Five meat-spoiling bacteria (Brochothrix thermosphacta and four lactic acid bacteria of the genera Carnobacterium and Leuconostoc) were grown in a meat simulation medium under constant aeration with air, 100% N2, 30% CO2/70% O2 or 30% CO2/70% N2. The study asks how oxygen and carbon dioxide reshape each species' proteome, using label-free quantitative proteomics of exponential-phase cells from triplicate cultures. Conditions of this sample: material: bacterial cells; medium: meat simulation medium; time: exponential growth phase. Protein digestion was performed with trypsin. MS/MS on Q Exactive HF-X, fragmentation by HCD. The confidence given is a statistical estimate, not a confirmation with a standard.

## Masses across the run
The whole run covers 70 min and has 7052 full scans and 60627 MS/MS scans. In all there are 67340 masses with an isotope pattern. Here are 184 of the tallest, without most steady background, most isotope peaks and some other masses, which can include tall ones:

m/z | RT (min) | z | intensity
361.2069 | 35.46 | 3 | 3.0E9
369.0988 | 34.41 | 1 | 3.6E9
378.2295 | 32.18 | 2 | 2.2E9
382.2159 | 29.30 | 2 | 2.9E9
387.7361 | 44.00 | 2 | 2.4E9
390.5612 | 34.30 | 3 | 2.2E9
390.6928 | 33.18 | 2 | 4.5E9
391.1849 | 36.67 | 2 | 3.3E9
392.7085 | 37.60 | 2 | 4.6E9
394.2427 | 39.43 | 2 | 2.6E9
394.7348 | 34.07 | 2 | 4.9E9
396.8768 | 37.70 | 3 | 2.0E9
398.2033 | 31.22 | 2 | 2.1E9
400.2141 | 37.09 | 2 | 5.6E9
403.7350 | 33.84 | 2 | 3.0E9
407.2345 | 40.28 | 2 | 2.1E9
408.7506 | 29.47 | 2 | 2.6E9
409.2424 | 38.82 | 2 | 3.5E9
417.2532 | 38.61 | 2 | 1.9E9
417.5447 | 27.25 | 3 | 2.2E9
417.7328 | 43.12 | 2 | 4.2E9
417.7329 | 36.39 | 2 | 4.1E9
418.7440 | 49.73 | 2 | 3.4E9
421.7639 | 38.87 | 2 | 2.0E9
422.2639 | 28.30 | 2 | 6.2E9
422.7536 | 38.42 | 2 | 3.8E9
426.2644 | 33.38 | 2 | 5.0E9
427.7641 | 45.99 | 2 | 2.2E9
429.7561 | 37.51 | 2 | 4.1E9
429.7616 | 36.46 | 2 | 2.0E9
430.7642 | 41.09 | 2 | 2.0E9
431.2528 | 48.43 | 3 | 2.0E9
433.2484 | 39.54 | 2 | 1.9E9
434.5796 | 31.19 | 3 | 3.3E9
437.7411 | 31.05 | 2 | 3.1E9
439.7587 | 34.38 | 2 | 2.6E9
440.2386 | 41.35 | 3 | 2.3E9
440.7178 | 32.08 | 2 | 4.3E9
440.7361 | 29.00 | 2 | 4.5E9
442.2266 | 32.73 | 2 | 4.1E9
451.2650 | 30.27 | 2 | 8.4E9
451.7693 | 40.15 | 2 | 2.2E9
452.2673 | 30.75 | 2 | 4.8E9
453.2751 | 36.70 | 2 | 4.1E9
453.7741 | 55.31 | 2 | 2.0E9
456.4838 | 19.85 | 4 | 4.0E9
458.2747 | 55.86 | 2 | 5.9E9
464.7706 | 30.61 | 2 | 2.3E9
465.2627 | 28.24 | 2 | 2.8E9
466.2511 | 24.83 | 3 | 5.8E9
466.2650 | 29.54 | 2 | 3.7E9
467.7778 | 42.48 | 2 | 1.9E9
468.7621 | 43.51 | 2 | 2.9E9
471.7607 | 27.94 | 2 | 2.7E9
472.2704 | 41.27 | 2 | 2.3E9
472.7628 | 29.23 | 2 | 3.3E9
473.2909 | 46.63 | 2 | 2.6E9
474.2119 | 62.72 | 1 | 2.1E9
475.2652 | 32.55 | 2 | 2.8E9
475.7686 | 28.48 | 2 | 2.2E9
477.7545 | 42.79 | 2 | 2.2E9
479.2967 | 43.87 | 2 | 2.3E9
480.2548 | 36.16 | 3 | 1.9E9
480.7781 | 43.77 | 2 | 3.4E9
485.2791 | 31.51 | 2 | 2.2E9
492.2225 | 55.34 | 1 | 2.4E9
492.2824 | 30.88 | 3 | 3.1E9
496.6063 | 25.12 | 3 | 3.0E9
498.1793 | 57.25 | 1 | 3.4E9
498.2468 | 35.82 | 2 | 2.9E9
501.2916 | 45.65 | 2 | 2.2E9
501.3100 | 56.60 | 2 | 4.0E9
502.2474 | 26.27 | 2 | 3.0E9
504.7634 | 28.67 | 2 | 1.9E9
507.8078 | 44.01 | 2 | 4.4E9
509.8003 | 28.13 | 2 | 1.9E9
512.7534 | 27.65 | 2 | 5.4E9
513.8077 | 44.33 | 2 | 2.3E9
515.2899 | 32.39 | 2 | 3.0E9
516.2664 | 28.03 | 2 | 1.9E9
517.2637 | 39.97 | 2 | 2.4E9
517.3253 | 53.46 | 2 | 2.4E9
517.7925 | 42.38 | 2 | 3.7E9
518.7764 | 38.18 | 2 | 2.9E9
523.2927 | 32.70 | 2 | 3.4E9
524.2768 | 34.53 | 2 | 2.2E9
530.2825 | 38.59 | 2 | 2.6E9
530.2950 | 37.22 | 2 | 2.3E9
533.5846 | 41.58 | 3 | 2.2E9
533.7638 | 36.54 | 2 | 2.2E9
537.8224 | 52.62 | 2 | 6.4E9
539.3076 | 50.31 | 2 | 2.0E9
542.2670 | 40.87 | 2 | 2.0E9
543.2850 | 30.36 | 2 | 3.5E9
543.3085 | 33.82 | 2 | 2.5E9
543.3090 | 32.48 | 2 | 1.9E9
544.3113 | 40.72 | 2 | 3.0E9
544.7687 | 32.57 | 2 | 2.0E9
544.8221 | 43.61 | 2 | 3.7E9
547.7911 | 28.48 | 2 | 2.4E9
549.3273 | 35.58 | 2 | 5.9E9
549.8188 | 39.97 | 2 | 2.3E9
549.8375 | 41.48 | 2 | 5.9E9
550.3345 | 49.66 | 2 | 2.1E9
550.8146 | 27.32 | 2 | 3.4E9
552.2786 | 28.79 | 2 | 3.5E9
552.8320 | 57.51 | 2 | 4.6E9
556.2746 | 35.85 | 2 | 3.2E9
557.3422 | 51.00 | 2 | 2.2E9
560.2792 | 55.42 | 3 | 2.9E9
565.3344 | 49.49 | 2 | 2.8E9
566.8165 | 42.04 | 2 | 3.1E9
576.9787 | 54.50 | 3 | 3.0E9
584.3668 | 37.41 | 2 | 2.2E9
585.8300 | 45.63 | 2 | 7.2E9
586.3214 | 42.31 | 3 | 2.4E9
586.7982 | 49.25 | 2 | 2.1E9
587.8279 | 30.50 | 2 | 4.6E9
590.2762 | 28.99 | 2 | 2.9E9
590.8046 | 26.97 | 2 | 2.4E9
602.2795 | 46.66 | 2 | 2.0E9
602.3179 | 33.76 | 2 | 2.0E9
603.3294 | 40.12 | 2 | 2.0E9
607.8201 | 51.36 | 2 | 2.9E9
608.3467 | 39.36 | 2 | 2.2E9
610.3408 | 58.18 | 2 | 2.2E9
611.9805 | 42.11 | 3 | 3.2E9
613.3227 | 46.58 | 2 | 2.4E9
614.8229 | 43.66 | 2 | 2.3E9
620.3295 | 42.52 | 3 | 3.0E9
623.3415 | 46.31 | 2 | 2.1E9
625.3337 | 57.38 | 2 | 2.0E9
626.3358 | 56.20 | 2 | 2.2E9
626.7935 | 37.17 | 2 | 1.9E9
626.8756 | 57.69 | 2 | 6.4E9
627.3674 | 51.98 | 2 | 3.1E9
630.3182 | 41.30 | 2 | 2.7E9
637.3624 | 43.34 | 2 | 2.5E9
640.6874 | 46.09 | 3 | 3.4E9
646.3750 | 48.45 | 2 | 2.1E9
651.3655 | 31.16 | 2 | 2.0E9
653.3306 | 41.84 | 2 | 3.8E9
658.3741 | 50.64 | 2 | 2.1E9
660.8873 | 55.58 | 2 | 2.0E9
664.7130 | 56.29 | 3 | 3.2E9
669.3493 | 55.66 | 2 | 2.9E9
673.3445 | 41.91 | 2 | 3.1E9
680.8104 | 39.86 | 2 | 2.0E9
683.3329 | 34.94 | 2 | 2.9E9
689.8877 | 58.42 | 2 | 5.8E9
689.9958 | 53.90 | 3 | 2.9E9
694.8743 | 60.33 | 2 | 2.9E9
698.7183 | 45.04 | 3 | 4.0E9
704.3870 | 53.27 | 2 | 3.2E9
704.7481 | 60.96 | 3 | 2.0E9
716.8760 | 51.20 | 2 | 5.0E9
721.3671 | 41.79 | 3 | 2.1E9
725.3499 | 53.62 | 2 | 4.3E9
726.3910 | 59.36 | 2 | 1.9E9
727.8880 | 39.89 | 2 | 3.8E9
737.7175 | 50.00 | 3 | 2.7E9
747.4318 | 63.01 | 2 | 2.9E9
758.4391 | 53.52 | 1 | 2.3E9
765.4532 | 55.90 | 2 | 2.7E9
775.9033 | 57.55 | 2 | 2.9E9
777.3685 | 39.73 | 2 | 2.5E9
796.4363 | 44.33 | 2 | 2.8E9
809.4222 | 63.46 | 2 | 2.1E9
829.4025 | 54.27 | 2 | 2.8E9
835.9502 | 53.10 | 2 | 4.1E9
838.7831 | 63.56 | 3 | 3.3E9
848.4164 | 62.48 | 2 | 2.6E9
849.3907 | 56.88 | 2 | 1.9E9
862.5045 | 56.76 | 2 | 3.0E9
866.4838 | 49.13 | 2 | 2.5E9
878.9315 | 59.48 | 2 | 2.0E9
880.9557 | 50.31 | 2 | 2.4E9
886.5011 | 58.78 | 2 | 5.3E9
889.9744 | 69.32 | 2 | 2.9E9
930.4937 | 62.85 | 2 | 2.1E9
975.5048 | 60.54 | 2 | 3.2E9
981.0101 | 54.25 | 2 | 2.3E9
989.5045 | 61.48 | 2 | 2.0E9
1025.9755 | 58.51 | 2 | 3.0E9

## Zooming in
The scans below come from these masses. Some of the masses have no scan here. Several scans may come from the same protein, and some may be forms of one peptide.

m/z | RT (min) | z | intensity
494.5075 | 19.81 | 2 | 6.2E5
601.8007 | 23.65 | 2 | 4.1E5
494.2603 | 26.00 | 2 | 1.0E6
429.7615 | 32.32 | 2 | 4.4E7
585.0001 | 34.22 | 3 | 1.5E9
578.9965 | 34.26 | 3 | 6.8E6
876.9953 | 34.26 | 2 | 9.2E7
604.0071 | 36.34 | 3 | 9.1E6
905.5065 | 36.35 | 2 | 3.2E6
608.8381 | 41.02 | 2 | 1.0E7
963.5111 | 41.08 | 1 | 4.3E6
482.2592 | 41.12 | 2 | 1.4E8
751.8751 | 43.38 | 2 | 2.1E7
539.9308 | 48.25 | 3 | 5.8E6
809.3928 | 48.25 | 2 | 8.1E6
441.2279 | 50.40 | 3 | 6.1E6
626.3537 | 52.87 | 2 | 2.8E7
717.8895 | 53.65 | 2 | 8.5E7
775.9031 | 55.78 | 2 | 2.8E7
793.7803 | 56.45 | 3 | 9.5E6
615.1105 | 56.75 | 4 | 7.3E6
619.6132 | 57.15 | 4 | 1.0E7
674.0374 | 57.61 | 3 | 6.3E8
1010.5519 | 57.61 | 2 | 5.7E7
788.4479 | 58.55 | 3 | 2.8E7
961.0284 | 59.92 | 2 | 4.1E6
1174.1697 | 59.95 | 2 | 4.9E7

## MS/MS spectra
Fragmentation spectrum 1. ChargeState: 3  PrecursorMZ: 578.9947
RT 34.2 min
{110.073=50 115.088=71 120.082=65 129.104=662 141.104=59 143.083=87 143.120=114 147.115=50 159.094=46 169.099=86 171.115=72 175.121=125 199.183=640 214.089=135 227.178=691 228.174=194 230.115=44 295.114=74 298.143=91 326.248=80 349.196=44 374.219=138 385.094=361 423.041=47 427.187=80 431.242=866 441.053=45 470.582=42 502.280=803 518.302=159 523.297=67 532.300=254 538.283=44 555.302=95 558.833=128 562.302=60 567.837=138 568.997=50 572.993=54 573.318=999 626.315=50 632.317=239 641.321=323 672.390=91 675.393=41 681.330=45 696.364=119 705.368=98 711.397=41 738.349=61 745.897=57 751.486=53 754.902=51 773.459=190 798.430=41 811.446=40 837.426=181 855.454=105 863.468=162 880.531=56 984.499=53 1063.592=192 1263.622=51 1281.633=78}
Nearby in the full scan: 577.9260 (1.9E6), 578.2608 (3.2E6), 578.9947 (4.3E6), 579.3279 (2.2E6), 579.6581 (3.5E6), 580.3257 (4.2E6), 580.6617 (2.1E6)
Hits:
#1 ILVKPAEEGS(-h2o)GVAAGGAAR [likely]
Protein: Small ribosomal subunit protein uS5 (rpsE, A0AB35FZU4), if the peptide is right
Peak identities:
  175.121 y1
  374.219 y4
  431.242 y5
  502.280 y6
  573.318 y7
  672.390 y8
  798.430 y10
  855.454 y11
  984.499 y12
  1281.633 y15
  641.321 y15 2+
  705.368 y16 2+
  470.582 y16 3+
  754.902 y17 2+
  811.446 y18 2+
  227.178 b2
  326.248 b3
  751.486 b7
  880.531 b8
  1063.592 b11
  532.300 b11 2+
  1263.622 y15-H2O
  632.317 y15-H2O 2+
  696.364 y16-H2O 2+
  745.897 y17-H2O 2+
  523.297 b11-H2O 2+
  199.183 a2
  572.993 precursor-H2O 3+
  115.088 AA-CO internal
  141.104 PA-CO internal
  143.083 AA internal
  143.120 VA-CO internal
  169.099 PA internal
  171.115 VA internal
  228.174 VK internal
  298.143 PAE internal
  427.187 PAEE internal

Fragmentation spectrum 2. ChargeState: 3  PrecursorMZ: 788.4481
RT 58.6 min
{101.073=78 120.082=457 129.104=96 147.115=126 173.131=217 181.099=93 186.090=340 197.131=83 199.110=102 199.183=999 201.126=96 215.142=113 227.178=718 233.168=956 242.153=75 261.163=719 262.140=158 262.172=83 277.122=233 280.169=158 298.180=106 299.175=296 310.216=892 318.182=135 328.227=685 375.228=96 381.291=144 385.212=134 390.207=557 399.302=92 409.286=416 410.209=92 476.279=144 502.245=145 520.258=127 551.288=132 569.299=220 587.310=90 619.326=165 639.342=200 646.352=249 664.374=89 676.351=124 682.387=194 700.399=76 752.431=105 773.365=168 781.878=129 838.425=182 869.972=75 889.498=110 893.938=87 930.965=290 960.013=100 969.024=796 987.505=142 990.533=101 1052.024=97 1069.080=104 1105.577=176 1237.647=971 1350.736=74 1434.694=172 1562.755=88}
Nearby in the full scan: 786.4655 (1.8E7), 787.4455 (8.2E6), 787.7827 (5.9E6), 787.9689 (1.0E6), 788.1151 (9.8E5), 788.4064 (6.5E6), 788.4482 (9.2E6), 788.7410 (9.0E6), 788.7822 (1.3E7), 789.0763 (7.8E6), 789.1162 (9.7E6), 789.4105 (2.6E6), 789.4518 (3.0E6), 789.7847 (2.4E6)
Hits:
#1 LITVPTVSTTIPHDVLGVW(ox)GGGK [probable]
Protein: Small ribosomal subunit protein uS5 (rpsE, A0AB35FZU4)
Peak identities:
  147.115 y1
  318.182 y4
  520.258 y5
  619.326 y6
  676.351 y7
  1237.647 y12
  1350.736 y13
  869.972 y17 2+
  969.024 y19 2+
  1069.080 y21 2+
  227.178 b2
  328.227 b3
  129.104 y1-H2O
  960.013 y19-H2O 2+
  310.216 b3-H2O
  409.286 b4-H2O
  199.183 a2
  173.131 TV-CO internal
  181.099 PT-H2O internal
  197.131 VP internal
  199.110 PT internal
  201.126 TV internal
  215.142 IT internal
  280.169 TVP-H2O internal
  298.180 TVP internal
  385.212 PTVS internal
  587.310 PTVSTT internal

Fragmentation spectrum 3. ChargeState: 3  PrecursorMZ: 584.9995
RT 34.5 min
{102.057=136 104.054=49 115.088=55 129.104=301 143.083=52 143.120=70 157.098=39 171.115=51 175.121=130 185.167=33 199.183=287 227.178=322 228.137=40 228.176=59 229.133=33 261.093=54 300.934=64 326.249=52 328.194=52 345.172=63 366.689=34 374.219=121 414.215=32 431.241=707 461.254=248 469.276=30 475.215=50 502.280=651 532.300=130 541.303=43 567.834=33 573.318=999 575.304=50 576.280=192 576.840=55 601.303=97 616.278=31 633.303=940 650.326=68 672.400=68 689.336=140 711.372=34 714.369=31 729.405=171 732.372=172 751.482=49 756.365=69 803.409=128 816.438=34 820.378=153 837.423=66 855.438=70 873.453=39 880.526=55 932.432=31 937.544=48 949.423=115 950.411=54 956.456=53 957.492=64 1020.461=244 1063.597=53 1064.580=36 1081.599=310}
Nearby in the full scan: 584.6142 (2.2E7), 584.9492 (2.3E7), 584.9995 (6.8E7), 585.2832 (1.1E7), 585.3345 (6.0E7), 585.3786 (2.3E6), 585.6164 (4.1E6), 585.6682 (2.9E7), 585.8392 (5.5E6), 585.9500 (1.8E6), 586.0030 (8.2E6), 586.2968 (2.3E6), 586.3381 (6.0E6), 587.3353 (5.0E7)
Hits:
#1 ILVKPAEEGSGVAAGGAAR [confident]
Protein: Small ribosomal subunit protein uS5 (rpsE, A0AB35FZU4)
Peak identities:
  175.121 y1
  374.219 y4
  431.241 y5
  502.280 y6
  573.318 y7
  729.405 y9
  816.438 y10
  873.453 y11
  650.326 y15 2+
  714.369 y16 2+
  227.178 b2
  326.249 b3
  751.482 b7
  880.526 b8
  937.544 b9
  469.276 b9 2+
  1081.599 b11
  541.303 b11 2+
  229.133 y2-NH3
  414.215 y5-NH3
  1063.597 b11-H2O
  1064.580 b11-NH3
  532.300 b11-H2O 2+
  199.183 a2
  115.088 AA-CO internal
  129.104 GV-CO internal
  143.083 AA internal
  143.120 VA-CO internal
  157.098 GV internal
  171.115 VA internal
  228.137 GVA internal
  102.057 Imm-E

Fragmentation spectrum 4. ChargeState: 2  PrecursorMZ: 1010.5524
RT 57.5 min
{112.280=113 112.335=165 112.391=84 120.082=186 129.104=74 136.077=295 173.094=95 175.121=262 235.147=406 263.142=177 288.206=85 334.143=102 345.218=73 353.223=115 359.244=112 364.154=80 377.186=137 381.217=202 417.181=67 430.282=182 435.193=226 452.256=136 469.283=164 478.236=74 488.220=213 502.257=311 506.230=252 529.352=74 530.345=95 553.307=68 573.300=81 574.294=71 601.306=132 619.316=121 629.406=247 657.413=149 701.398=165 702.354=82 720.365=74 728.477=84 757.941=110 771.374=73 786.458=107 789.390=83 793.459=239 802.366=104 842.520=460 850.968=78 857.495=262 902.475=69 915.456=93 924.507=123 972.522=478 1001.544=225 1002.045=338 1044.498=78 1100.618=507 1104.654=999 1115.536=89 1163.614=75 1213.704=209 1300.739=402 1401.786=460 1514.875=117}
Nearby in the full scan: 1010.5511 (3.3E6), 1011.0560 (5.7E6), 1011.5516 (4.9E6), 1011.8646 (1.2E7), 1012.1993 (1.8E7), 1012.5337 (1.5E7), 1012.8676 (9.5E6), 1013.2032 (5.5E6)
Hits:
#1 ATFDALTSLKDAEQVAALR [confident]
Protein: Small ribosomal subunit protein uS5 (rpsE, A0AB35FZU4)
Peak identities:
  175.121 y1
  288.206 y2
  359.244 y3
  430.282 y4
  529.352 y5
  657.413 y6
  786.458 y7
  857.495 y8
  972.522 y9
  1100.618 y10
  1213.704 y11
  1300.739 y12
  1401.786 y13
  701.398 y13 2+
  1514.875 y14
  757.941 y14 2+
  793.459 y15 2+
  850.968 y16 2+
  924.507 y17 2+
  173.094 b2
  435.193 b4
  506.230 b5
  619.316 b6
  720.365 b7
  1163.614 b11
  417.181 b4-H2O
  488.220 b5-H2O
  601.306 b6-H2O
  702.354 b7-H2O
  789.390 b8-H2O
  902.475 b9-H2O
  573.300 b11-H2O 2+
  478.236 a5
  1001.544 precursor-H2O 2+
  1002.045 precursor-NH3 2+
  334.143 FDA internal
  364.154 TFD internal
  120.082 Imm-F

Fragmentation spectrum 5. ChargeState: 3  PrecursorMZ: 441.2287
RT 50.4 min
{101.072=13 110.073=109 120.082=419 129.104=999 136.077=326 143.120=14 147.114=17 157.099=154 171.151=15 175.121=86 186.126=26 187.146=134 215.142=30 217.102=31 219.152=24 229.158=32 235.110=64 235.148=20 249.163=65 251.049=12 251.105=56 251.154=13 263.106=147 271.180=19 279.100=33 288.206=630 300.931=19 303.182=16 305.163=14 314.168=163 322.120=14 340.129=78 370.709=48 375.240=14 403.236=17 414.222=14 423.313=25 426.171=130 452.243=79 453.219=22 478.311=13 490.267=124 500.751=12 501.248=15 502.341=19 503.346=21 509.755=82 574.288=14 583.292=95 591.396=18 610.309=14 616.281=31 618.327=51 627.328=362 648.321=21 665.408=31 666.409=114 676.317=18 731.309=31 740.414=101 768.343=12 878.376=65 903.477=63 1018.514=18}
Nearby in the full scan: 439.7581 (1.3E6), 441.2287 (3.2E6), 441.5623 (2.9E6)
Hits:
#1 GVFDYIHSDIR [confident]
Protein: Glycerophosphodiester phosphodiesterase (KII88_07180, A0AB35G0L1)
Peak identities:
  175.121 y1
  288.206 y2
  403.236 y3
  490.267 y4
  627.328 y5
  314.168 y5 2+
  740.414 y6
  370.709 y6 2+
  903.477 y7
  452.243 y7 2+
  1018.514 y8
  509.755 y8 2+
  583.292 y9 2+
  157.099 b2
  271.180 y2-NH3
  305.163 y5-H2O 2+
  500.751 y8-H2O 2+
  501.248 y8-NH3 2+
  574.288 y9-H2O 2+
  129.104 a2
  235.110 FD-CO internal
  251.105 DY-CO internal
  251.154 IH internal
  263.106 FD internal
  279.100 DY internal
  322.120 HSD-H2O internal
  340.129 HSD internal
  426.171 FDY internal
  110.073 Imm-H
  120.082 Imm-F
  136.077 Imm-Y

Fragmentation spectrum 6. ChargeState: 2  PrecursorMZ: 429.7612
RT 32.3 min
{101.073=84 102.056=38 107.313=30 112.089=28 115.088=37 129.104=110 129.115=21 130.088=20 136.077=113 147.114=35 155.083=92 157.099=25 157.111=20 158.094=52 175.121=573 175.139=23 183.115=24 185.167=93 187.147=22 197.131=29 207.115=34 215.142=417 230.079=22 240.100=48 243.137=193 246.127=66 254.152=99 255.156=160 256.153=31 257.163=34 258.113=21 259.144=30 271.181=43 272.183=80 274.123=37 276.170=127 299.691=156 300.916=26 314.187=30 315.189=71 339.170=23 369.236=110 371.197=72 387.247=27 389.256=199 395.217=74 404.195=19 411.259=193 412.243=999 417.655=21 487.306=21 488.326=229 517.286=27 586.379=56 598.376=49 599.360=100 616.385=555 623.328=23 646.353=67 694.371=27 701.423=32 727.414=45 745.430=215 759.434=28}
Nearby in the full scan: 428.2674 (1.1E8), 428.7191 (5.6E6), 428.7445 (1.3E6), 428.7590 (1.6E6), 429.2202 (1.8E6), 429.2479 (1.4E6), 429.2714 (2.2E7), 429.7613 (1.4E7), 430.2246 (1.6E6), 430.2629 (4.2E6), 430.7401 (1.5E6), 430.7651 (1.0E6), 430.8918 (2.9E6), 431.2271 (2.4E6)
Hits:
#1 LEQVITR [confident]
Protein: Type I pantothenate kinase (KII88_06720, A0AB35G0U1)
Peak identities:
  175.121 y1
  276.170 y2
  389.256 y3
  488.326 y4
  616.385 y5
  745.430 y6
  243.137 b2
  371.197 b3
  157.111 y1-H2O
  158.094 y1-NH3
  259.144 y2-NH3
  598.376 y5-H2O
  599.360 y5-NH3
  299.691 y5-H2O 2+
  727.414 y6-H2O
  215.142 a2
  240.100 EQ-H2O internal
  258.113 EQ internal
  101.073 Imm-Q
  102.056 Imm-E
  112.089 Imm-R-NH3
  129.115 Imm-R

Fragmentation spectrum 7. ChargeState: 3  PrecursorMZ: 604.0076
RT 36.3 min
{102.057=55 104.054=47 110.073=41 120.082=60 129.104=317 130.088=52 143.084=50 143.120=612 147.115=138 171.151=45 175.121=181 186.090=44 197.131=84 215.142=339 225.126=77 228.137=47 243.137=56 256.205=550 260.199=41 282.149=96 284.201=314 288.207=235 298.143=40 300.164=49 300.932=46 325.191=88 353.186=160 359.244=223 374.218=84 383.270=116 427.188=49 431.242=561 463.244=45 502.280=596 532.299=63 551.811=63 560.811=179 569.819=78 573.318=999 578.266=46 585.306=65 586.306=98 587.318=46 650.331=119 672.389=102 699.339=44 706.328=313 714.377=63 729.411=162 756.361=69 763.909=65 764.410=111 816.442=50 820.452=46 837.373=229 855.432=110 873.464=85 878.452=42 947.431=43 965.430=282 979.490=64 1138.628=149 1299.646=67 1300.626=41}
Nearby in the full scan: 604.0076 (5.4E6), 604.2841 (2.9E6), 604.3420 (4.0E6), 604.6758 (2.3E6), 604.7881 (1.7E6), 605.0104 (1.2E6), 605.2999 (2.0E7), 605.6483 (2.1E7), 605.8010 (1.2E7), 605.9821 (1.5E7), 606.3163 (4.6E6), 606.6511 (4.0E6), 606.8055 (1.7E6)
Compared with scan 3, this peptide measures about 57.02 Da heavier. Recurring here: that scan's y5, y6, y7, y9, y10, y11, y15 2+ and y16 2+. Shifted by that mass, divided by the ion's charge: scan 3's b2 to 284.201, b3 to 383.270, b11 to 1138.628, b11 2+ to 569.819.
Hits:
#1 (cam)-ILVKPAEEGSGVAAGGAAR [probable]
Protein: Small ribosomal subunit protein uS5 (rpsE, A0AB35FZU4)
Peak identities:
  175.121 y1
  374.218 y4
  431.242 y5
  502.280 y6
  573.318 y7
  672.389 y8
  729.411 y9
  816.442 y10
  873.464 y11
  1299.646 y15
  650.331 y15 2+
  714.377 y16 2+
  763.909 y17 2+
  820.452 y18 2+
  284.201 b2
  383.270 b3
  1138.628 b11
  569.819 b11 2+
  532.299 b10-H2O 2+
  560.811 b11-H2O 2+
  143.120 a1
  256.205 a2
  143.084 AA internal
  186.090 AGG internal
  228.137 GVA internal
  298.143 PAE internal
  427.188 PAEE internal
  102.057 Imm-E
  764.410 y17 2+ iso1

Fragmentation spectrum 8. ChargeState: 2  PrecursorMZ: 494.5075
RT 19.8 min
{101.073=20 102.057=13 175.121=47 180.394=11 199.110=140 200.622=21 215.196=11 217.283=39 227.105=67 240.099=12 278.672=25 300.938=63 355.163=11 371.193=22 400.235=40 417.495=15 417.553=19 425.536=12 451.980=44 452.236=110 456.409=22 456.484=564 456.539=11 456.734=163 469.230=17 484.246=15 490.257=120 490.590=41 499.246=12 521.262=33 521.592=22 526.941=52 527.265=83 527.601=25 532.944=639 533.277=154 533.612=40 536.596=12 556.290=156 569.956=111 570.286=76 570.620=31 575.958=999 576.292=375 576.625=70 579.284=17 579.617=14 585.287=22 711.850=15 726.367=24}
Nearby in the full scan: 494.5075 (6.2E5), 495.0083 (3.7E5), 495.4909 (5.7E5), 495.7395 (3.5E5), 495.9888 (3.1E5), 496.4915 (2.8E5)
Hits: no peptide assigned

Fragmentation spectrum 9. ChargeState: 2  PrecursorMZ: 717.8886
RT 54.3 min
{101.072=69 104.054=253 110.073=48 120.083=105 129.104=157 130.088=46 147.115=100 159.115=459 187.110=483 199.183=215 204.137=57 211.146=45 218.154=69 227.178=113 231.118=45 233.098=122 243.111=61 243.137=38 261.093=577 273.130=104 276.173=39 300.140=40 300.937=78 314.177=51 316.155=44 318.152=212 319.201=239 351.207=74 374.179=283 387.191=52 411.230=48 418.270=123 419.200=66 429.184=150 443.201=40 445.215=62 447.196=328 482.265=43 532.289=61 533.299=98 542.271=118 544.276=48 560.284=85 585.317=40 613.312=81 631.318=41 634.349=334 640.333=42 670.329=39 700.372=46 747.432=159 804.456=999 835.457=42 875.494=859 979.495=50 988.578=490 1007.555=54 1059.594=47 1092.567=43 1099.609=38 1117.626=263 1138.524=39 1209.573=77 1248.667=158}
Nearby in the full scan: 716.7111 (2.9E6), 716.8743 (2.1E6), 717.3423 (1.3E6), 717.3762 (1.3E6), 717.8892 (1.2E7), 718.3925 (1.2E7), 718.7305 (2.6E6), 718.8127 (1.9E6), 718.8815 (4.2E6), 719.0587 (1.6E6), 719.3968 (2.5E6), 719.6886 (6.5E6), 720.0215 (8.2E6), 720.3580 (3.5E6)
Hits:
#1 SVMELAGITDVTAK [confident]
Protein: Small ribosomal subunit protein uS5 (rpsE, A0AB35FZU4)
Peak identities:
  147.115 y1
  218.154 y2
  319.201 y3
  418.270 y4
  533.299 y5
  634.349 y6
  747.432 y7
  804.456 y8
  875.494 y9
  988.578 y10
  1117.626 y11
  1248.667 y12
  187.110 b2
  318.152 b3
  447.196 b4
  560.284 b5
  631.318 b6
  129.104 y1-H2O
  130.088 y1-NH3
  1099.609 y11-H2O
  300.140 b3-H2O
  429.184 b4-H2O
  542.271 b5-H2O
  613.312 b6-H2O
  670.329 b7-H2O
  159.115 a2
  419.200 a4
  532.289 a5
  231.118 VM internal
  233.098 ME-CO internal
  243.137 EL internal
  261.093 ME internal
  314.177 ELA internal
  316.155 TDV internal
  374.179 MEL internal
  387.191 GITD internal
  445.215 MELA internal
  104.054 Imm-M

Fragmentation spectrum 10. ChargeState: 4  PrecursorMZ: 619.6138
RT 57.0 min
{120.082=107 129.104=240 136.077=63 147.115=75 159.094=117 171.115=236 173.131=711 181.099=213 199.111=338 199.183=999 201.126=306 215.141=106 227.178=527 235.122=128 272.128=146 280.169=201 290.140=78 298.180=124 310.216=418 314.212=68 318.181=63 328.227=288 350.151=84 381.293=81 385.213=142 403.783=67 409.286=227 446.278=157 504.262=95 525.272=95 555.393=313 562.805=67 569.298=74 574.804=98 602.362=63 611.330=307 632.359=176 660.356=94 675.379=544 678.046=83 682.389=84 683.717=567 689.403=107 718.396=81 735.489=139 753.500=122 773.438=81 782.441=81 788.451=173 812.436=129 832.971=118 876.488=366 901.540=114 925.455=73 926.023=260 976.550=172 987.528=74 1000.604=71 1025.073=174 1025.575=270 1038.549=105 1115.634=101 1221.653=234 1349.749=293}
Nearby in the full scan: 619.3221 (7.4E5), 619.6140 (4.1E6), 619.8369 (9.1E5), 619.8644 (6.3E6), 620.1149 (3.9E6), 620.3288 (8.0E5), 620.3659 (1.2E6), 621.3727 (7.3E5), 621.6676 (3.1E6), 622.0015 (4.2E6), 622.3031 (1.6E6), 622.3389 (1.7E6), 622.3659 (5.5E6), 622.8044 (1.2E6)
Hits: unassigned

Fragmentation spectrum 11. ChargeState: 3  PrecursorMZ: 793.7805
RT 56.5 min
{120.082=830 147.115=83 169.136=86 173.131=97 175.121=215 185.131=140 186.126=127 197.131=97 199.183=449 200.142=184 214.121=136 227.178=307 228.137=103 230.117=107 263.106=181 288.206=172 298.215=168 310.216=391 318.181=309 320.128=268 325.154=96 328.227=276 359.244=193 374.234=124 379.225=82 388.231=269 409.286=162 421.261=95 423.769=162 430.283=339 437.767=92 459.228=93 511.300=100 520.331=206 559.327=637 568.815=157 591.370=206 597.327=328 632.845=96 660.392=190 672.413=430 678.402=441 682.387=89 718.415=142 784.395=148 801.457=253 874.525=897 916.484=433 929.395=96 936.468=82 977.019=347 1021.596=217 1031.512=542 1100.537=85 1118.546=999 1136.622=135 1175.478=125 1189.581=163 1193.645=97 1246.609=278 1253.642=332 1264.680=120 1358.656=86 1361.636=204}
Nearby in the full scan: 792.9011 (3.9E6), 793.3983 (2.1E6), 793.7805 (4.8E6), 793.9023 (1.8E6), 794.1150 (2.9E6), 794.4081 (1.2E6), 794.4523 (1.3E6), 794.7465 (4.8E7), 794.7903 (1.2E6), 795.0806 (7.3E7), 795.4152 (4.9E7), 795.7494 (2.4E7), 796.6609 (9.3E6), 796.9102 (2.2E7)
Hits:
#1 LITVPTVSTTIPHDVLGVW(diox)GGGK [unlikely]
Protein: Small ribosomal subunit protein uS5 (rpsE, A0AB35FZU4), if the peptide is right
Peak identities:
  147.115 y1
  318.181 y4
  1253.642 y12
  977.019 y19 2+
  227.178 b2
  328.227 b3
  186.126 y2-H2O
  310.216 b3-H2O
  409.286 b4-H2O
  199.183 a2

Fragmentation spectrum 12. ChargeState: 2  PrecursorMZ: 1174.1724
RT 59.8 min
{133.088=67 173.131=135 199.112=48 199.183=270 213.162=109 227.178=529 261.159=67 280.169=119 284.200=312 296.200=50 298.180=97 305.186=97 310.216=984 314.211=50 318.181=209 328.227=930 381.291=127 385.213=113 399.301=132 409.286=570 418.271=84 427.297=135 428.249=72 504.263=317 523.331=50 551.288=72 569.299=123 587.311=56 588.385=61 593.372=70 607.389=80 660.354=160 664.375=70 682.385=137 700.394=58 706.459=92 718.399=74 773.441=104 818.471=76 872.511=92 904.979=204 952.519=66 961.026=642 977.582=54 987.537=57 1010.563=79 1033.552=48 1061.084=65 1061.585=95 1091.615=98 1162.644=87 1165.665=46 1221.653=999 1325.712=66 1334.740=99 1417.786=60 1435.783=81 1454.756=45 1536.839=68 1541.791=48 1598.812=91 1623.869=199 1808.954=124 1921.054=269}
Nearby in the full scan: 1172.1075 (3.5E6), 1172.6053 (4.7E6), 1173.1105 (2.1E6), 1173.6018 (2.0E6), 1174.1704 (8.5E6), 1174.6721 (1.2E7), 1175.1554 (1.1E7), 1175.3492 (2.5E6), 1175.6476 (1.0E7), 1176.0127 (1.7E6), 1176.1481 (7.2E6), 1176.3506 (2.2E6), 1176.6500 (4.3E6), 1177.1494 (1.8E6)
Relative to scan 2, this peptide measures about 15.99 Da lighter. The peaks in common include scan 2's b2, b3 and y4. Moved by the same mass, divided by the ion's charge: scan 2's y5 to 504.263, y7 to 660.354, y12 to 1221.653, y13 to 1334.740, y19 2+ to 961.026.
Hits:
#1 LITVPTVSTTIPHDVLGVWGGGK [confident]
Protein: Small ribosomal subunit protein uS5 (rpsE, A0AB35FZU4)
Peak identities:
  261.159 y3
  318.181 y4
  504.263 y5
  660.354 y7
  773.441 y8
  872.511 y9
  987.537 y10
  1221.653 y12
  1334.740 y13
  1435.783 y14
  718.399 y14 2+
  1536.839 y15
  1623.869 y16
  1921.054 y19
  961.026 y19 2+
  1010.563 y20 2+
  1061.084 y21 2+
  227.178 b2
  328.227 b3
  427.297 b4
  1417.786 y14-H2O
  952.519 y19-NH3 2+
  310.216 b3-H2O
  409.286 b4-H2O
  607.389 b6-H2O
  706.459 b7-H2O
  199.183 a2
  399.301 a4
  1165.665 precursor-NH3 2+
  199.112 PT internal
  213.162 VL internal
  280.169 TVP-H2O internal
  296.200 ITV-H2O internal
  298.180 TVP internal
  314.211 ITV internal
  385.213 PTVS internal
  587.311 PTVSTT internal
  1061.585 y21 2+ iso1

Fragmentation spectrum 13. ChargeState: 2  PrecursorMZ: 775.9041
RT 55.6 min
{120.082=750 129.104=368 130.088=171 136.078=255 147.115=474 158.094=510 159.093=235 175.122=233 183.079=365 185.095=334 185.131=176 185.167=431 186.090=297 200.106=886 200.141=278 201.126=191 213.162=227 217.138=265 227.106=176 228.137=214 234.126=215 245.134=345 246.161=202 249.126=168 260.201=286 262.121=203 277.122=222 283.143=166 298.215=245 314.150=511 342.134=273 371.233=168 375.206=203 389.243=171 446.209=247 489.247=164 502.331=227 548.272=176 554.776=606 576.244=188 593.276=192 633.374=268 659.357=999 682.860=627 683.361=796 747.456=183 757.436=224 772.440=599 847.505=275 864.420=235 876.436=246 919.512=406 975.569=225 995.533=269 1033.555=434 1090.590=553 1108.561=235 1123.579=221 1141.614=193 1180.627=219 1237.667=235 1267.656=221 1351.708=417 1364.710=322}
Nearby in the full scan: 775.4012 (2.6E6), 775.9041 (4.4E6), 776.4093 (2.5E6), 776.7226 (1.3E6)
Hits:
#1 AQNFDQTLMLEIK [probable]
Protein: Glycerophosphodiester phosphodiesterase (KII88_07180, A0AB35G0L1)
Peak identities:
  147.115 y1
  260.201 y2
  389.243 y3
  502.331 y4
  633.374 y5
  847.505 y7
  975.569 y8
  1090.590 y9
  1237.667 y10
  1351.708 y11
  200.106 b2
  314.150 b3
  576.244 b5
  129.104 y1-H2O
  130.088 y1-NH3
  371.233 y3-H2O
  183.079 b2-NH3
  120.082 Imm-F

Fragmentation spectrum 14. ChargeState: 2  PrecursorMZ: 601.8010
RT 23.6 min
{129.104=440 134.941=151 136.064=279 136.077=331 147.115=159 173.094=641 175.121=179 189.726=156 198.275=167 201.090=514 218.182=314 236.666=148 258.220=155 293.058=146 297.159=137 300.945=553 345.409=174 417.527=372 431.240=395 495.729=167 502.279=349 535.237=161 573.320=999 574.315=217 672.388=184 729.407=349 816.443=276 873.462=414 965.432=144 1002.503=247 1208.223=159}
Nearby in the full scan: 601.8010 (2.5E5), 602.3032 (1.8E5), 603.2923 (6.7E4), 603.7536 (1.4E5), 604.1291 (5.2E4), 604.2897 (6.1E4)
Against scan 3, the neutral mass is about 550.39 Da lighter. The peaks in common include that scan's y1, y5, y6, y7, y9, y10 and y11. Shifted by that mass: scan 3's b7 to 201.090 (b2 here).
Hits:
#1 AEEGSGVAAGGAAR [confident]
Protein: Small ribosomal subunit protein uS5 (rpsE, A0AB35FZU4)
Peak identities:
  175.121 y1
  431.240 y5
  502.279 y6
  573.320 y7
  672.388 y8
  729.407 y9
  816.443 y10
  873.462 y11
  1002.503 y12
  201.090 b2
  173.094 a2

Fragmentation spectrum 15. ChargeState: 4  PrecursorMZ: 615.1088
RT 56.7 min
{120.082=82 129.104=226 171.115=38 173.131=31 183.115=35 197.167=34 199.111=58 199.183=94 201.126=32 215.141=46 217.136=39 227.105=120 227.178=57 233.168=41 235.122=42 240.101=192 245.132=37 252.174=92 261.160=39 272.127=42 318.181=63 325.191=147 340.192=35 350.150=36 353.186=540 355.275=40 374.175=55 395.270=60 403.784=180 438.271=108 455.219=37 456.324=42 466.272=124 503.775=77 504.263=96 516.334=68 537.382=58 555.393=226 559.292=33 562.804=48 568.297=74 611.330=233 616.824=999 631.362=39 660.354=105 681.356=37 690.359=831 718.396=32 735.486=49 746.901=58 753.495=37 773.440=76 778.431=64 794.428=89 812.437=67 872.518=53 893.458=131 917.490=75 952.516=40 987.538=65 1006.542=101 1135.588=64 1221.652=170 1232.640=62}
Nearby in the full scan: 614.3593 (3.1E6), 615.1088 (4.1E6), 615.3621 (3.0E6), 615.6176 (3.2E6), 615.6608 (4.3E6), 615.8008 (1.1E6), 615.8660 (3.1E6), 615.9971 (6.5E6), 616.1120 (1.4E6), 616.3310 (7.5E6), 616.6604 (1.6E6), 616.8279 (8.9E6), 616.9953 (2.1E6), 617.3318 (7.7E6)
Compared with scan 12, the neutral mass is about 110.08 Da heavier. The peaks in common include that scan's y3, y4, y5, y7, y8, y10, y12 and y14 2+.
Hits:
#1 KLITVPT(-h2o)VSTTIPHDVLGVWGGGK [possible]
#2 KLITVPTVST(-h2o)TIPHDVLGVWGGGK [unlikely]
#3 KLITVPTVS(-h2o)TTIPHDVLGVWGGGK [unlikely]
Too few site-determining ions to place the modification firmly.
Protein: Small ribosomal subunit protein uS5 (rpsE, A0AB35FZU4), if the peptide is right
Peak identities (top candidate):
  261.160 y3
  318.181 y4
  504.263 y5
  660.354 y7
  773.440 y8
  987.538 y10
  562.804 y11 2+
  1221.652 y12
  611.330 y12 2+
  718.396 y14 2+
  812.437 y16 2+
  355.275 b3
  456.324 b4
  555.393 b5
  735.486 b7
  129.104 y1-H2O
  537.382 b5-H2O
  350.150 PHD internal

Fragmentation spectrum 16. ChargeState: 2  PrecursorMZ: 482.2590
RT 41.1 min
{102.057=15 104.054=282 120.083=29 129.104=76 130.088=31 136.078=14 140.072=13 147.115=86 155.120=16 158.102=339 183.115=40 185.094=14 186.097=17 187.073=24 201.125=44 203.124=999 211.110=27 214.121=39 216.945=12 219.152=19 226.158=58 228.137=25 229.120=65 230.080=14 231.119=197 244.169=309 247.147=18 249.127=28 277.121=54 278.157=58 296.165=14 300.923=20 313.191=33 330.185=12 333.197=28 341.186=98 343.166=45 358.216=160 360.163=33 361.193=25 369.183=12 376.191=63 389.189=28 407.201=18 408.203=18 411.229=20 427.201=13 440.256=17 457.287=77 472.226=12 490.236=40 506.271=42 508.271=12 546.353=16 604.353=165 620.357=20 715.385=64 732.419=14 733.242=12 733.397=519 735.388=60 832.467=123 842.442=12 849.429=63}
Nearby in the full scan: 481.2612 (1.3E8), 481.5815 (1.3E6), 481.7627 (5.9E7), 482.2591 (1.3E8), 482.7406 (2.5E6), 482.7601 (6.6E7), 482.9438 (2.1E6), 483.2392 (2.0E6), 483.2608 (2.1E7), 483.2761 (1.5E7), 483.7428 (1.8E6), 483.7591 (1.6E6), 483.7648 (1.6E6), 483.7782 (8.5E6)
Hits:
#1 MVEFVNPK [confident]
Protein: Small ribosomal subunit protein uS5 (rpsE, A0AB35FZU4)
Peak identities:
  147.115 y1
  244.169 y2
  358.216 y3
  457.287 y4
  604.353 y5
  733.397 y6
  832.467 y7
  231.119 b2
  360.163 b3
  129.104 y1-H2O
  130.088 y1-NH3
  226.158 y2-H2O
  341.186 y3-NH3
  440.256 y4-NH3
  715.385 y6-H2O
  203.124 a2
  201.125 VE-CO internal
  211.110 VE-H2O internal
  214.121 VN internal
  219.152 FV-CO internal
  229.120 VE internal
  247.147 FV internal
  249.127 EF-CO internal
  277.121 EF internal
  361.193 FVN internal
  376.191 VEF internal
  490.236 EFVN internal
  102.057 Imm-E
  104.054 Imm-M
  120.083 Imm-F

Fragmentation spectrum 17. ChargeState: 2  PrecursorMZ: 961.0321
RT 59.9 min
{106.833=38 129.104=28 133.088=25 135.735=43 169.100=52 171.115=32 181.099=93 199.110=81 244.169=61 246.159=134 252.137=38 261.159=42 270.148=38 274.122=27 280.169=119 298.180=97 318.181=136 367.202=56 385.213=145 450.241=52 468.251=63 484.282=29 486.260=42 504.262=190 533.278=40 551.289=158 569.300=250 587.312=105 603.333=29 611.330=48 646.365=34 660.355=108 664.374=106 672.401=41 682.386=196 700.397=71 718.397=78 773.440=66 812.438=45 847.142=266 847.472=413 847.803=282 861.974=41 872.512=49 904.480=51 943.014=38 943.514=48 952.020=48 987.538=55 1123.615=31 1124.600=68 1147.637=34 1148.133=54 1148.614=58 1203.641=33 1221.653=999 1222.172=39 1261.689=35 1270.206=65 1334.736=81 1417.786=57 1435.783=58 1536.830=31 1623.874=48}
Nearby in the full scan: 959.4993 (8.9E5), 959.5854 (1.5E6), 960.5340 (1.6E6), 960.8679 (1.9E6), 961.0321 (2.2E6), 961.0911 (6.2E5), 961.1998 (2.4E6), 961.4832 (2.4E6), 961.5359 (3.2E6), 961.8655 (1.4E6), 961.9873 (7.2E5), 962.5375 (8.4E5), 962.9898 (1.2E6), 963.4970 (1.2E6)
Compared with scan 12, this peptide measures about 426.28 Da lighter. The two peak together, so the shorter may have broken off the longer in the ion source. The peaks in common include scan 12's y9, y10, y12, y13, y14, y14 2+, y15 and y16.
Hits:
#1 PTVSTTIPHDVLGVWGGGK [probable]
Protein: Small ribosomal subunit protein uS5 (rpsE, A0AB35FZU4)
Peak identities:
  261.159 y3
  318.181 y4
  504.262 y5
  603.333 y6
  660.355 y7
  773.440 y8
  872.512 y9
  987.538 y10
  1124.600 y11
  1221.653 y12
  611.330 y12 2+
  1334.736 y13
  1435.783 y14
  718.397 y14 2+
  1536.830 y15
  1623.874 y16
  812.438 y16 2+
  861.974 y17 2+
  199.110 b2
  298.180 b3
  385.213 b4
  486.260 b5
  587.312 b6
  700.397 b7
  1148.614 b11
  1261.689 b12
  1417.786 b14
  129.104 y1-H2O
  1203.641 y12-H2O
  181.099 b2-H2O
  280.169 b3-H2O
  367.202 b4-H2O
  468.251 b5-H2O
  569.300 b6-H2O
  682.386 b7-H2O
  171.115 a2
  672.401 a7
  952.020 precursor-H2O 2+

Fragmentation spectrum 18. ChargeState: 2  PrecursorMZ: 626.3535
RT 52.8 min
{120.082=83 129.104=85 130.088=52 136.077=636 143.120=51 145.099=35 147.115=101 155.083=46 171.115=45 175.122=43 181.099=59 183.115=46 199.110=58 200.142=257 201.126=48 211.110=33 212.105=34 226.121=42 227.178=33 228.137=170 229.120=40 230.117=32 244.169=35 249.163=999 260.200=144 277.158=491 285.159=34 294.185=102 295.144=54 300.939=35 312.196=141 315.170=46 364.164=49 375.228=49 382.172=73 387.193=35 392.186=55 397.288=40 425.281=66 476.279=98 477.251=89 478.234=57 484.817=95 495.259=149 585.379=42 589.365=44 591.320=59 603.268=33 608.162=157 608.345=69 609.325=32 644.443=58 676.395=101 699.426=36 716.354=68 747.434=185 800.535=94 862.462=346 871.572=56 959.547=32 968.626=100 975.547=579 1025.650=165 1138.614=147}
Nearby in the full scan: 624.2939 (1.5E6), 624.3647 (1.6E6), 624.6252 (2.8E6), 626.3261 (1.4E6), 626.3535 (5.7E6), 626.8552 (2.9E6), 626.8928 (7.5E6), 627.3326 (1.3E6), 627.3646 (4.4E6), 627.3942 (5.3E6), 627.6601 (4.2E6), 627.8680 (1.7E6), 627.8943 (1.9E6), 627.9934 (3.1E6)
Hits:
#1 IYLDASLTDIK [confident]
Protein: Type I pantothenate kinase (KII88_06720, A0AB35G0U1)
Peak identities:
  147.115 y1
  260.200 y2
  375.228 y3
  476.279 y4
  589.365 y5
  676.395 y6
  747.434 y7
  862.462 y8
  975.547 y9
  1138.614 y10
  277.158 b2
  129.104 y1-H2O
  130.088 y1-NH3
  249.163 a2
  183.115 SL-H2O internal
  201.126 SL internal
  229.120 LD internal
  387.193 LDAS internal
  392.186 YLD internal
  136.077 Imm-Y
Another precursor seems to contribute: NLGPAGVTVAIIK, charge 2, m/z 626.89; its peaks: b2 228.137, b3 285.159, y6 644.443, y8 800.535, y9 871.572, y10 968.626, y11 1025.650

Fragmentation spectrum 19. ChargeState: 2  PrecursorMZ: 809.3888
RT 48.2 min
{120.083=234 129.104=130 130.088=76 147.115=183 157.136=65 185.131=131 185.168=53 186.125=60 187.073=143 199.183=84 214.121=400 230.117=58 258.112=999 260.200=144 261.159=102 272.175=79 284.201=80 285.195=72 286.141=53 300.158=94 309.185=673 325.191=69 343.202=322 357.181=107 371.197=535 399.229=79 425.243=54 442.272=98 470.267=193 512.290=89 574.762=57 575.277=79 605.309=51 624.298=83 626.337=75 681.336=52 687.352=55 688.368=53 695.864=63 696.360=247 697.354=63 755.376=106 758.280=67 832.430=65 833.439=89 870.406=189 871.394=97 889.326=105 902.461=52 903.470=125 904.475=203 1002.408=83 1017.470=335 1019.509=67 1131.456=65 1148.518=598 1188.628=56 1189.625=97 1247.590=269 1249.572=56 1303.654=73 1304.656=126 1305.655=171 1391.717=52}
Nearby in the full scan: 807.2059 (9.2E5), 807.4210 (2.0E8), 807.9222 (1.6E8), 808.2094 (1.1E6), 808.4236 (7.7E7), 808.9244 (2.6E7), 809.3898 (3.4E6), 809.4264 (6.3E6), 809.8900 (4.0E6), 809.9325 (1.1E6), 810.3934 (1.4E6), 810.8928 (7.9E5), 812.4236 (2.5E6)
Hits:
#1 ADALVMFDENHDIK [probable]
Protein: Type I pantothenate kinase (KII88_06720, A0AB35G0U1)
Peak identities:
  147.115 y1
  260.200 y2
  512.290 y4
  626.337 y5
  755.376 y6
  870.406 y7
  1017.470 y8
  1148.518 y9
  574.762 y9 2+
  1247.590 y10
  624.298 y10 2+
  187.073 b2
  258.112 b3
  371.197 b4
  470.267 b5
  129.104 y1-H2O
  130.088 y1-NH3
  230.117 a3
  343.202 a4
  442.272 a5
  157.136 AL-CO internal
  185.131 AL internal
  284.201 ALV internal
  300.158 DAL internal
  399.229 DALV internal
  120.083 Imm-F

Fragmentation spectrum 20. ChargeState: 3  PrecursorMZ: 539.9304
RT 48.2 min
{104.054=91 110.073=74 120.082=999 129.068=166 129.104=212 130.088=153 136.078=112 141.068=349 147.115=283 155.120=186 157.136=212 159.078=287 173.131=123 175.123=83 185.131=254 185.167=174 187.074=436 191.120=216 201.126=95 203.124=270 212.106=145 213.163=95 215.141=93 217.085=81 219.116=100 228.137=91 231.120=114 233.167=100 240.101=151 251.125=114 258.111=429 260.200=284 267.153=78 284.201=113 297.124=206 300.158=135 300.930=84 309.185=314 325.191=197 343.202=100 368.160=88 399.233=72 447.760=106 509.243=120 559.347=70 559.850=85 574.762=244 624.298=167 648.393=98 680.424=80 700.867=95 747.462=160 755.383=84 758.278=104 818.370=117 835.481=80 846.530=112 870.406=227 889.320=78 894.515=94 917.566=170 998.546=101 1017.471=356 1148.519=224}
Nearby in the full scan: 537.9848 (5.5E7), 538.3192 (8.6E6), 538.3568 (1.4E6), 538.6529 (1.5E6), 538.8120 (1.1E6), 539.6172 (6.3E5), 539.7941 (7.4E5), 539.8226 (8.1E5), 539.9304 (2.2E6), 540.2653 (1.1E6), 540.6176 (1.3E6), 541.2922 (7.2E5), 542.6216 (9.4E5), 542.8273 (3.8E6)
The same neutral mass as scan 19, in a different charge state and at about the same time. Recurring here: that scan's y1, y2, y6, y7, y8, y9, y9 2+ and y10 2+.
Hits:
#1 ADALVMFDENHDIK [confident]
Protein: Type I pantothenate kinase (KII88_06720, A0AB35G0U1)
Peak identities:
  147.115 y1
  260.200 y2
  755.383 y6
  870.406 y7
  1017.471 y8
  509.243 y8 2+
  1148.519 y9
  574.762 y9 2+
  624.298 y10 2+
  187.074 b2
  258.111 b3
  129.104 y1-H2O
  130.088 y1-NH3
  240.101 b3-H2O
  159.078 a2
  157.136 AL-CO internal
  185.131 AL internal
  185.167 LV-CO internal
  203.124 VM-CO internal
  213.163 LV internal
  231.120 VM internal
  284.201 ALV internal
  300.158 DAL internal
  104.054 Imm-M
  110.073 Imm-H
  120.082 Imm-F
Another precursor seems to contribute: EQGALTVAVVTRPFK, charge 3, m/z 539.32; its peaks: y5 648.393, y6 747.462, y7 846.530, y8 917.566

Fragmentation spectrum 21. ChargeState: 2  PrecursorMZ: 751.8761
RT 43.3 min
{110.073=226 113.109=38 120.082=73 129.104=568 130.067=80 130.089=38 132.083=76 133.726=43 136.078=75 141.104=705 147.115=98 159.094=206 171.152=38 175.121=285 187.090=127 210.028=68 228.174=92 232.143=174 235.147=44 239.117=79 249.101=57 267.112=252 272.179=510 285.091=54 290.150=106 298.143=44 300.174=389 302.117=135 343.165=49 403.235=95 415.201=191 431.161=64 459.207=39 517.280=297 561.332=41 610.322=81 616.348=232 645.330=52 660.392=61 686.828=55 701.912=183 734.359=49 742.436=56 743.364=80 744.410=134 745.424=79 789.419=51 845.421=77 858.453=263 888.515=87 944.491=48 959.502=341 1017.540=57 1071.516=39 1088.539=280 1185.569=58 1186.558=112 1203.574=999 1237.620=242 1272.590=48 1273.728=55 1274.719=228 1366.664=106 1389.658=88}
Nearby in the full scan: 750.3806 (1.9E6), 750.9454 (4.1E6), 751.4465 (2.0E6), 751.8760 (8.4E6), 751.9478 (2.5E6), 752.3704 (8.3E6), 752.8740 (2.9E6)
Hits:
#1 IWDETNQVNLDR [confident]
Protein: Type I pantothenate kinase (KII88_06720, A0AB35G0U1)
Peak identities:
  175.121 y1
  290.150 y2
  403.235 y3
  517.280 y4
  616.348 y5
  744.410 y6
  858.453 y7
  959.502 y8
  1088.539 y9
  1203.574 y10
  1389.658 y11
  300.174 b2
  415.201 b3
  1071.516 y9-NH3
  1185.569 y10-H2O
  1186.558 y10-NH3
  272.179 a2
  743.364 precursor-NH3 2+
  302.117 WD internal
  343.165 NLD internal
  431.161 WDE internal
  159.094 Imm-W
Another precursor seems to contribute: HEGYEVETVLDGR, charge 2, m/z 752.37; its peaks: y2 232.143, b2 267.112, y7 789.419, y9 1017.540, y11 1237.620, b11 1272.590, y12 1366.664

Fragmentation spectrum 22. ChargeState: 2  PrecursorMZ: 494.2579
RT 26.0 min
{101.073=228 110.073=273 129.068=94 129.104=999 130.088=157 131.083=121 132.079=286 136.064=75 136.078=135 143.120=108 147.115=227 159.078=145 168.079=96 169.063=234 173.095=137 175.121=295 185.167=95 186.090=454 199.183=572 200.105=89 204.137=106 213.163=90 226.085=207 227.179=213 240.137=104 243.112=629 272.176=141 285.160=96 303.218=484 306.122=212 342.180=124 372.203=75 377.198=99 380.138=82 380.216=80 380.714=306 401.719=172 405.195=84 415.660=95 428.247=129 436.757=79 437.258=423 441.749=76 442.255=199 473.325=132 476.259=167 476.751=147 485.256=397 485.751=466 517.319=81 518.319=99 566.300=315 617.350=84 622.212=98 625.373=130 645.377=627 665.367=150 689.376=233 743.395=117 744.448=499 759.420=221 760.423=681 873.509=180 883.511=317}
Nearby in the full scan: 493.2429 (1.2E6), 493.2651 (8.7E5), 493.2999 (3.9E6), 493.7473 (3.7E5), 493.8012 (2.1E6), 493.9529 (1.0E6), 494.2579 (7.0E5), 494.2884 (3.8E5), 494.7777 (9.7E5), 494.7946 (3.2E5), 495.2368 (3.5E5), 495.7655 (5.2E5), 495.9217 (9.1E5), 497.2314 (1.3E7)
Hits:
#1 QGHVGFGTGK [probable]
Protein: Small ribosomal subunit protein uS5 (rpsE, A0AB35FZU4)
Peak identities:
  147.115 y1
  204.137 y2
  566.300 y6
  665.367 y7
  401.719 y8 2+
  186.090 b2
  129.104 y1-H2O
  130.088 y1-NH3
  168.079 b2-H2O
  169.063 b2-NH3
  306.122 b3-NH3
  405.195 b4-NH3
  101.073 a1
  485.256 precursor-H2O 2+
  485.751 precursor-NH3 2+
  110.073 Imm-H

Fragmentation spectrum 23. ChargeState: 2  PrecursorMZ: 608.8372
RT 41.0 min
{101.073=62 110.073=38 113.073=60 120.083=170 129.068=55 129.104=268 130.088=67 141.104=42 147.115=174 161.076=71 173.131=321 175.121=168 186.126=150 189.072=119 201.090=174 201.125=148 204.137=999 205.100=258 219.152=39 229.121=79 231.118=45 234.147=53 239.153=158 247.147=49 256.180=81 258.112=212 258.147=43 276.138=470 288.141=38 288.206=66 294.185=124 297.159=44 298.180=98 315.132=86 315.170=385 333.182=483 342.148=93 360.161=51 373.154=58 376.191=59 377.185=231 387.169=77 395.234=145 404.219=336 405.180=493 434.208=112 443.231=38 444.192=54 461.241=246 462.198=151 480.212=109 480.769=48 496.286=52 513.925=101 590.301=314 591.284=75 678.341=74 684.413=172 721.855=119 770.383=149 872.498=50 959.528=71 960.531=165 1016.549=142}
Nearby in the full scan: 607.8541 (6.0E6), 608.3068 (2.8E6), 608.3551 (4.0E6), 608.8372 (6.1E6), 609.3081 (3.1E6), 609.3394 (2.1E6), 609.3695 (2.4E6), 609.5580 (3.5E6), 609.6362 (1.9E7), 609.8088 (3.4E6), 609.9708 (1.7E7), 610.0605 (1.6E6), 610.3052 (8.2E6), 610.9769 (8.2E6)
Hits:
#1 SLGSSTPVN(deam)VVR [likely]
Protein: Small ribosomal subunit protein uS5 (rpsE, A0AB35FZU4), if the peptide is right
Peak identities:
  175.121 y1
  684.413 y6
  872.498 y8
  959.528 y9
  1016.549 y10
  201.125 b2
  258.147 b3
  256.180 y2-H2O
  173.131 a2

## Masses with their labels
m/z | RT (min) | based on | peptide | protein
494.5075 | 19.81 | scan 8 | unknown | -
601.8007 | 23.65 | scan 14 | AEEGSGVAAGGAAR | rpsE
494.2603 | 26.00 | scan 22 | QGHVGFGTGK | rpsE
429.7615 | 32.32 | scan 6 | LEQVITR | Type I pantothenate kinase (A0AB35G0U1)
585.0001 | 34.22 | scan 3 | ILVKPAEEGSGVAAGGAAR | rpsE
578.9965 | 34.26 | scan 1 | ILVKPAEEGS(-h2o)GVAAGGAAR (uncertain) | rpsE, if the peptide is right
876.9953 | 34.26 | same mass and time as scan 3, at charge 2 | ILVKPAEEGSGVAAGGAAR | rpsE
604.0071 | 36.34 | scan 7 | (cam)-ILVKPAEEGSGVAAGGAAR | rpsE
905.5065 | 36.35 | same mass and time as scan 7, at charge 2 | (cam)-ILVKPAEEGSGVAAGGAAR | rpsE
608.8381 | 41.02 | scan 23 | SLGSSTPVN(deam)VVR (uncertain) | rpsE, if the peptide is right
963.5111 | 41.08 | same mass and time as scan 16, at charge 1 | MVEFVNPK | rpsE
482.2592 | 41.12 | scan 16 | MVEFVNPK | rpsE
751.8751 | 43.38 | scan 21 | IWDETNQVNLDR | Type I pantothenate kinase (A0AB35G0U1)
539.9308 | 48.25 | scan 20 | ADALVMFDENHDIK | Type I pantothenate kinase (A0AB35G0U1)
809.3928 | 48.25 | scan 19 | ADALVMFDENHDIK | Type I pantothenate kinase (A0AB35G0U1)
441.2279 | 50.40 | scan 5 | GVFDYIHSDIR | Glycerophosphodiester phosphodiesterase (A0AB35G0L1)
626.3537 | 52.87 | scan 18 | IYLDASLTDIK | Type I pantothenate kinase (A0AB35G0U1)
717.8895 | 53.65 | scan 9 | SVMELAGITDVTAK | rpsE
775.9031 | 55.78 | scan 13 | AQNFDQTLMLEIK | Glycerophosphodiester phosphodiesterase (A0AB35G0L1)
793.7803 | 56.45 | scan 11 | LITVPTVSTTIPHDVLGVW(diox)GGGK (only a guess) | rpsE, if the peptide is right
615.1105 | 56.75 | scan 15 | KLITVPT(-h2o)VSTTIPHDVLGVWGGGK (uncertain) | rpsE, if the peptide is right
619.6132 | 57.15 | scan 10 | unknown | -
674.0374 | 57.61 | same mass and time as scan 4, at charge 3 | ATFDALTSLKDAEQVAALR | rpsE
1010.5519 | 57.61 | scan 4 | ATFDALTSLKDAEQVAALR | rpsE
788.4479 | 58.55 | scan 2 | LITVPTVSTTIPHDVLGVW(ox)GGGK | rpsE
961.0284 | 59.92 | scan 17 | PTVSTTIPHDVLGVWGGGK | rpsE
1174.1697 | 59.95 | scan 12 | LITVPTVSTTIPHDVLGVWGGGK | rpsE

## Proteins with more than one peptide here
- Scans 2, 3, 4, 7, 9, 12, 14, 16, 17 and 22: 8 peptides of Small ribosomal subunit protein uS5 (rpsE, A0AB35FZU4). These scans cover residues 1-8, 45-54, 73-128 and 141-159 of its 168 residues. Scans 1, 11, 15 and 23 may belong here too.
- Scans 5 and 13: 2 peptides of Glycerophosphodiester phosphodiesterase (KII88_07180, A0AB35G0L1). These scans cover residues 104-116 and 182-192 of its 251 residues.
- Scans 6, 18, 19, 20 and 21: 4 peptides of Type I pantothenate kinase (KII88_06720, A0AB35G0U1). These scans cover residues 79-85, 136-146, 186-197 and 206-219 of its 224 residues.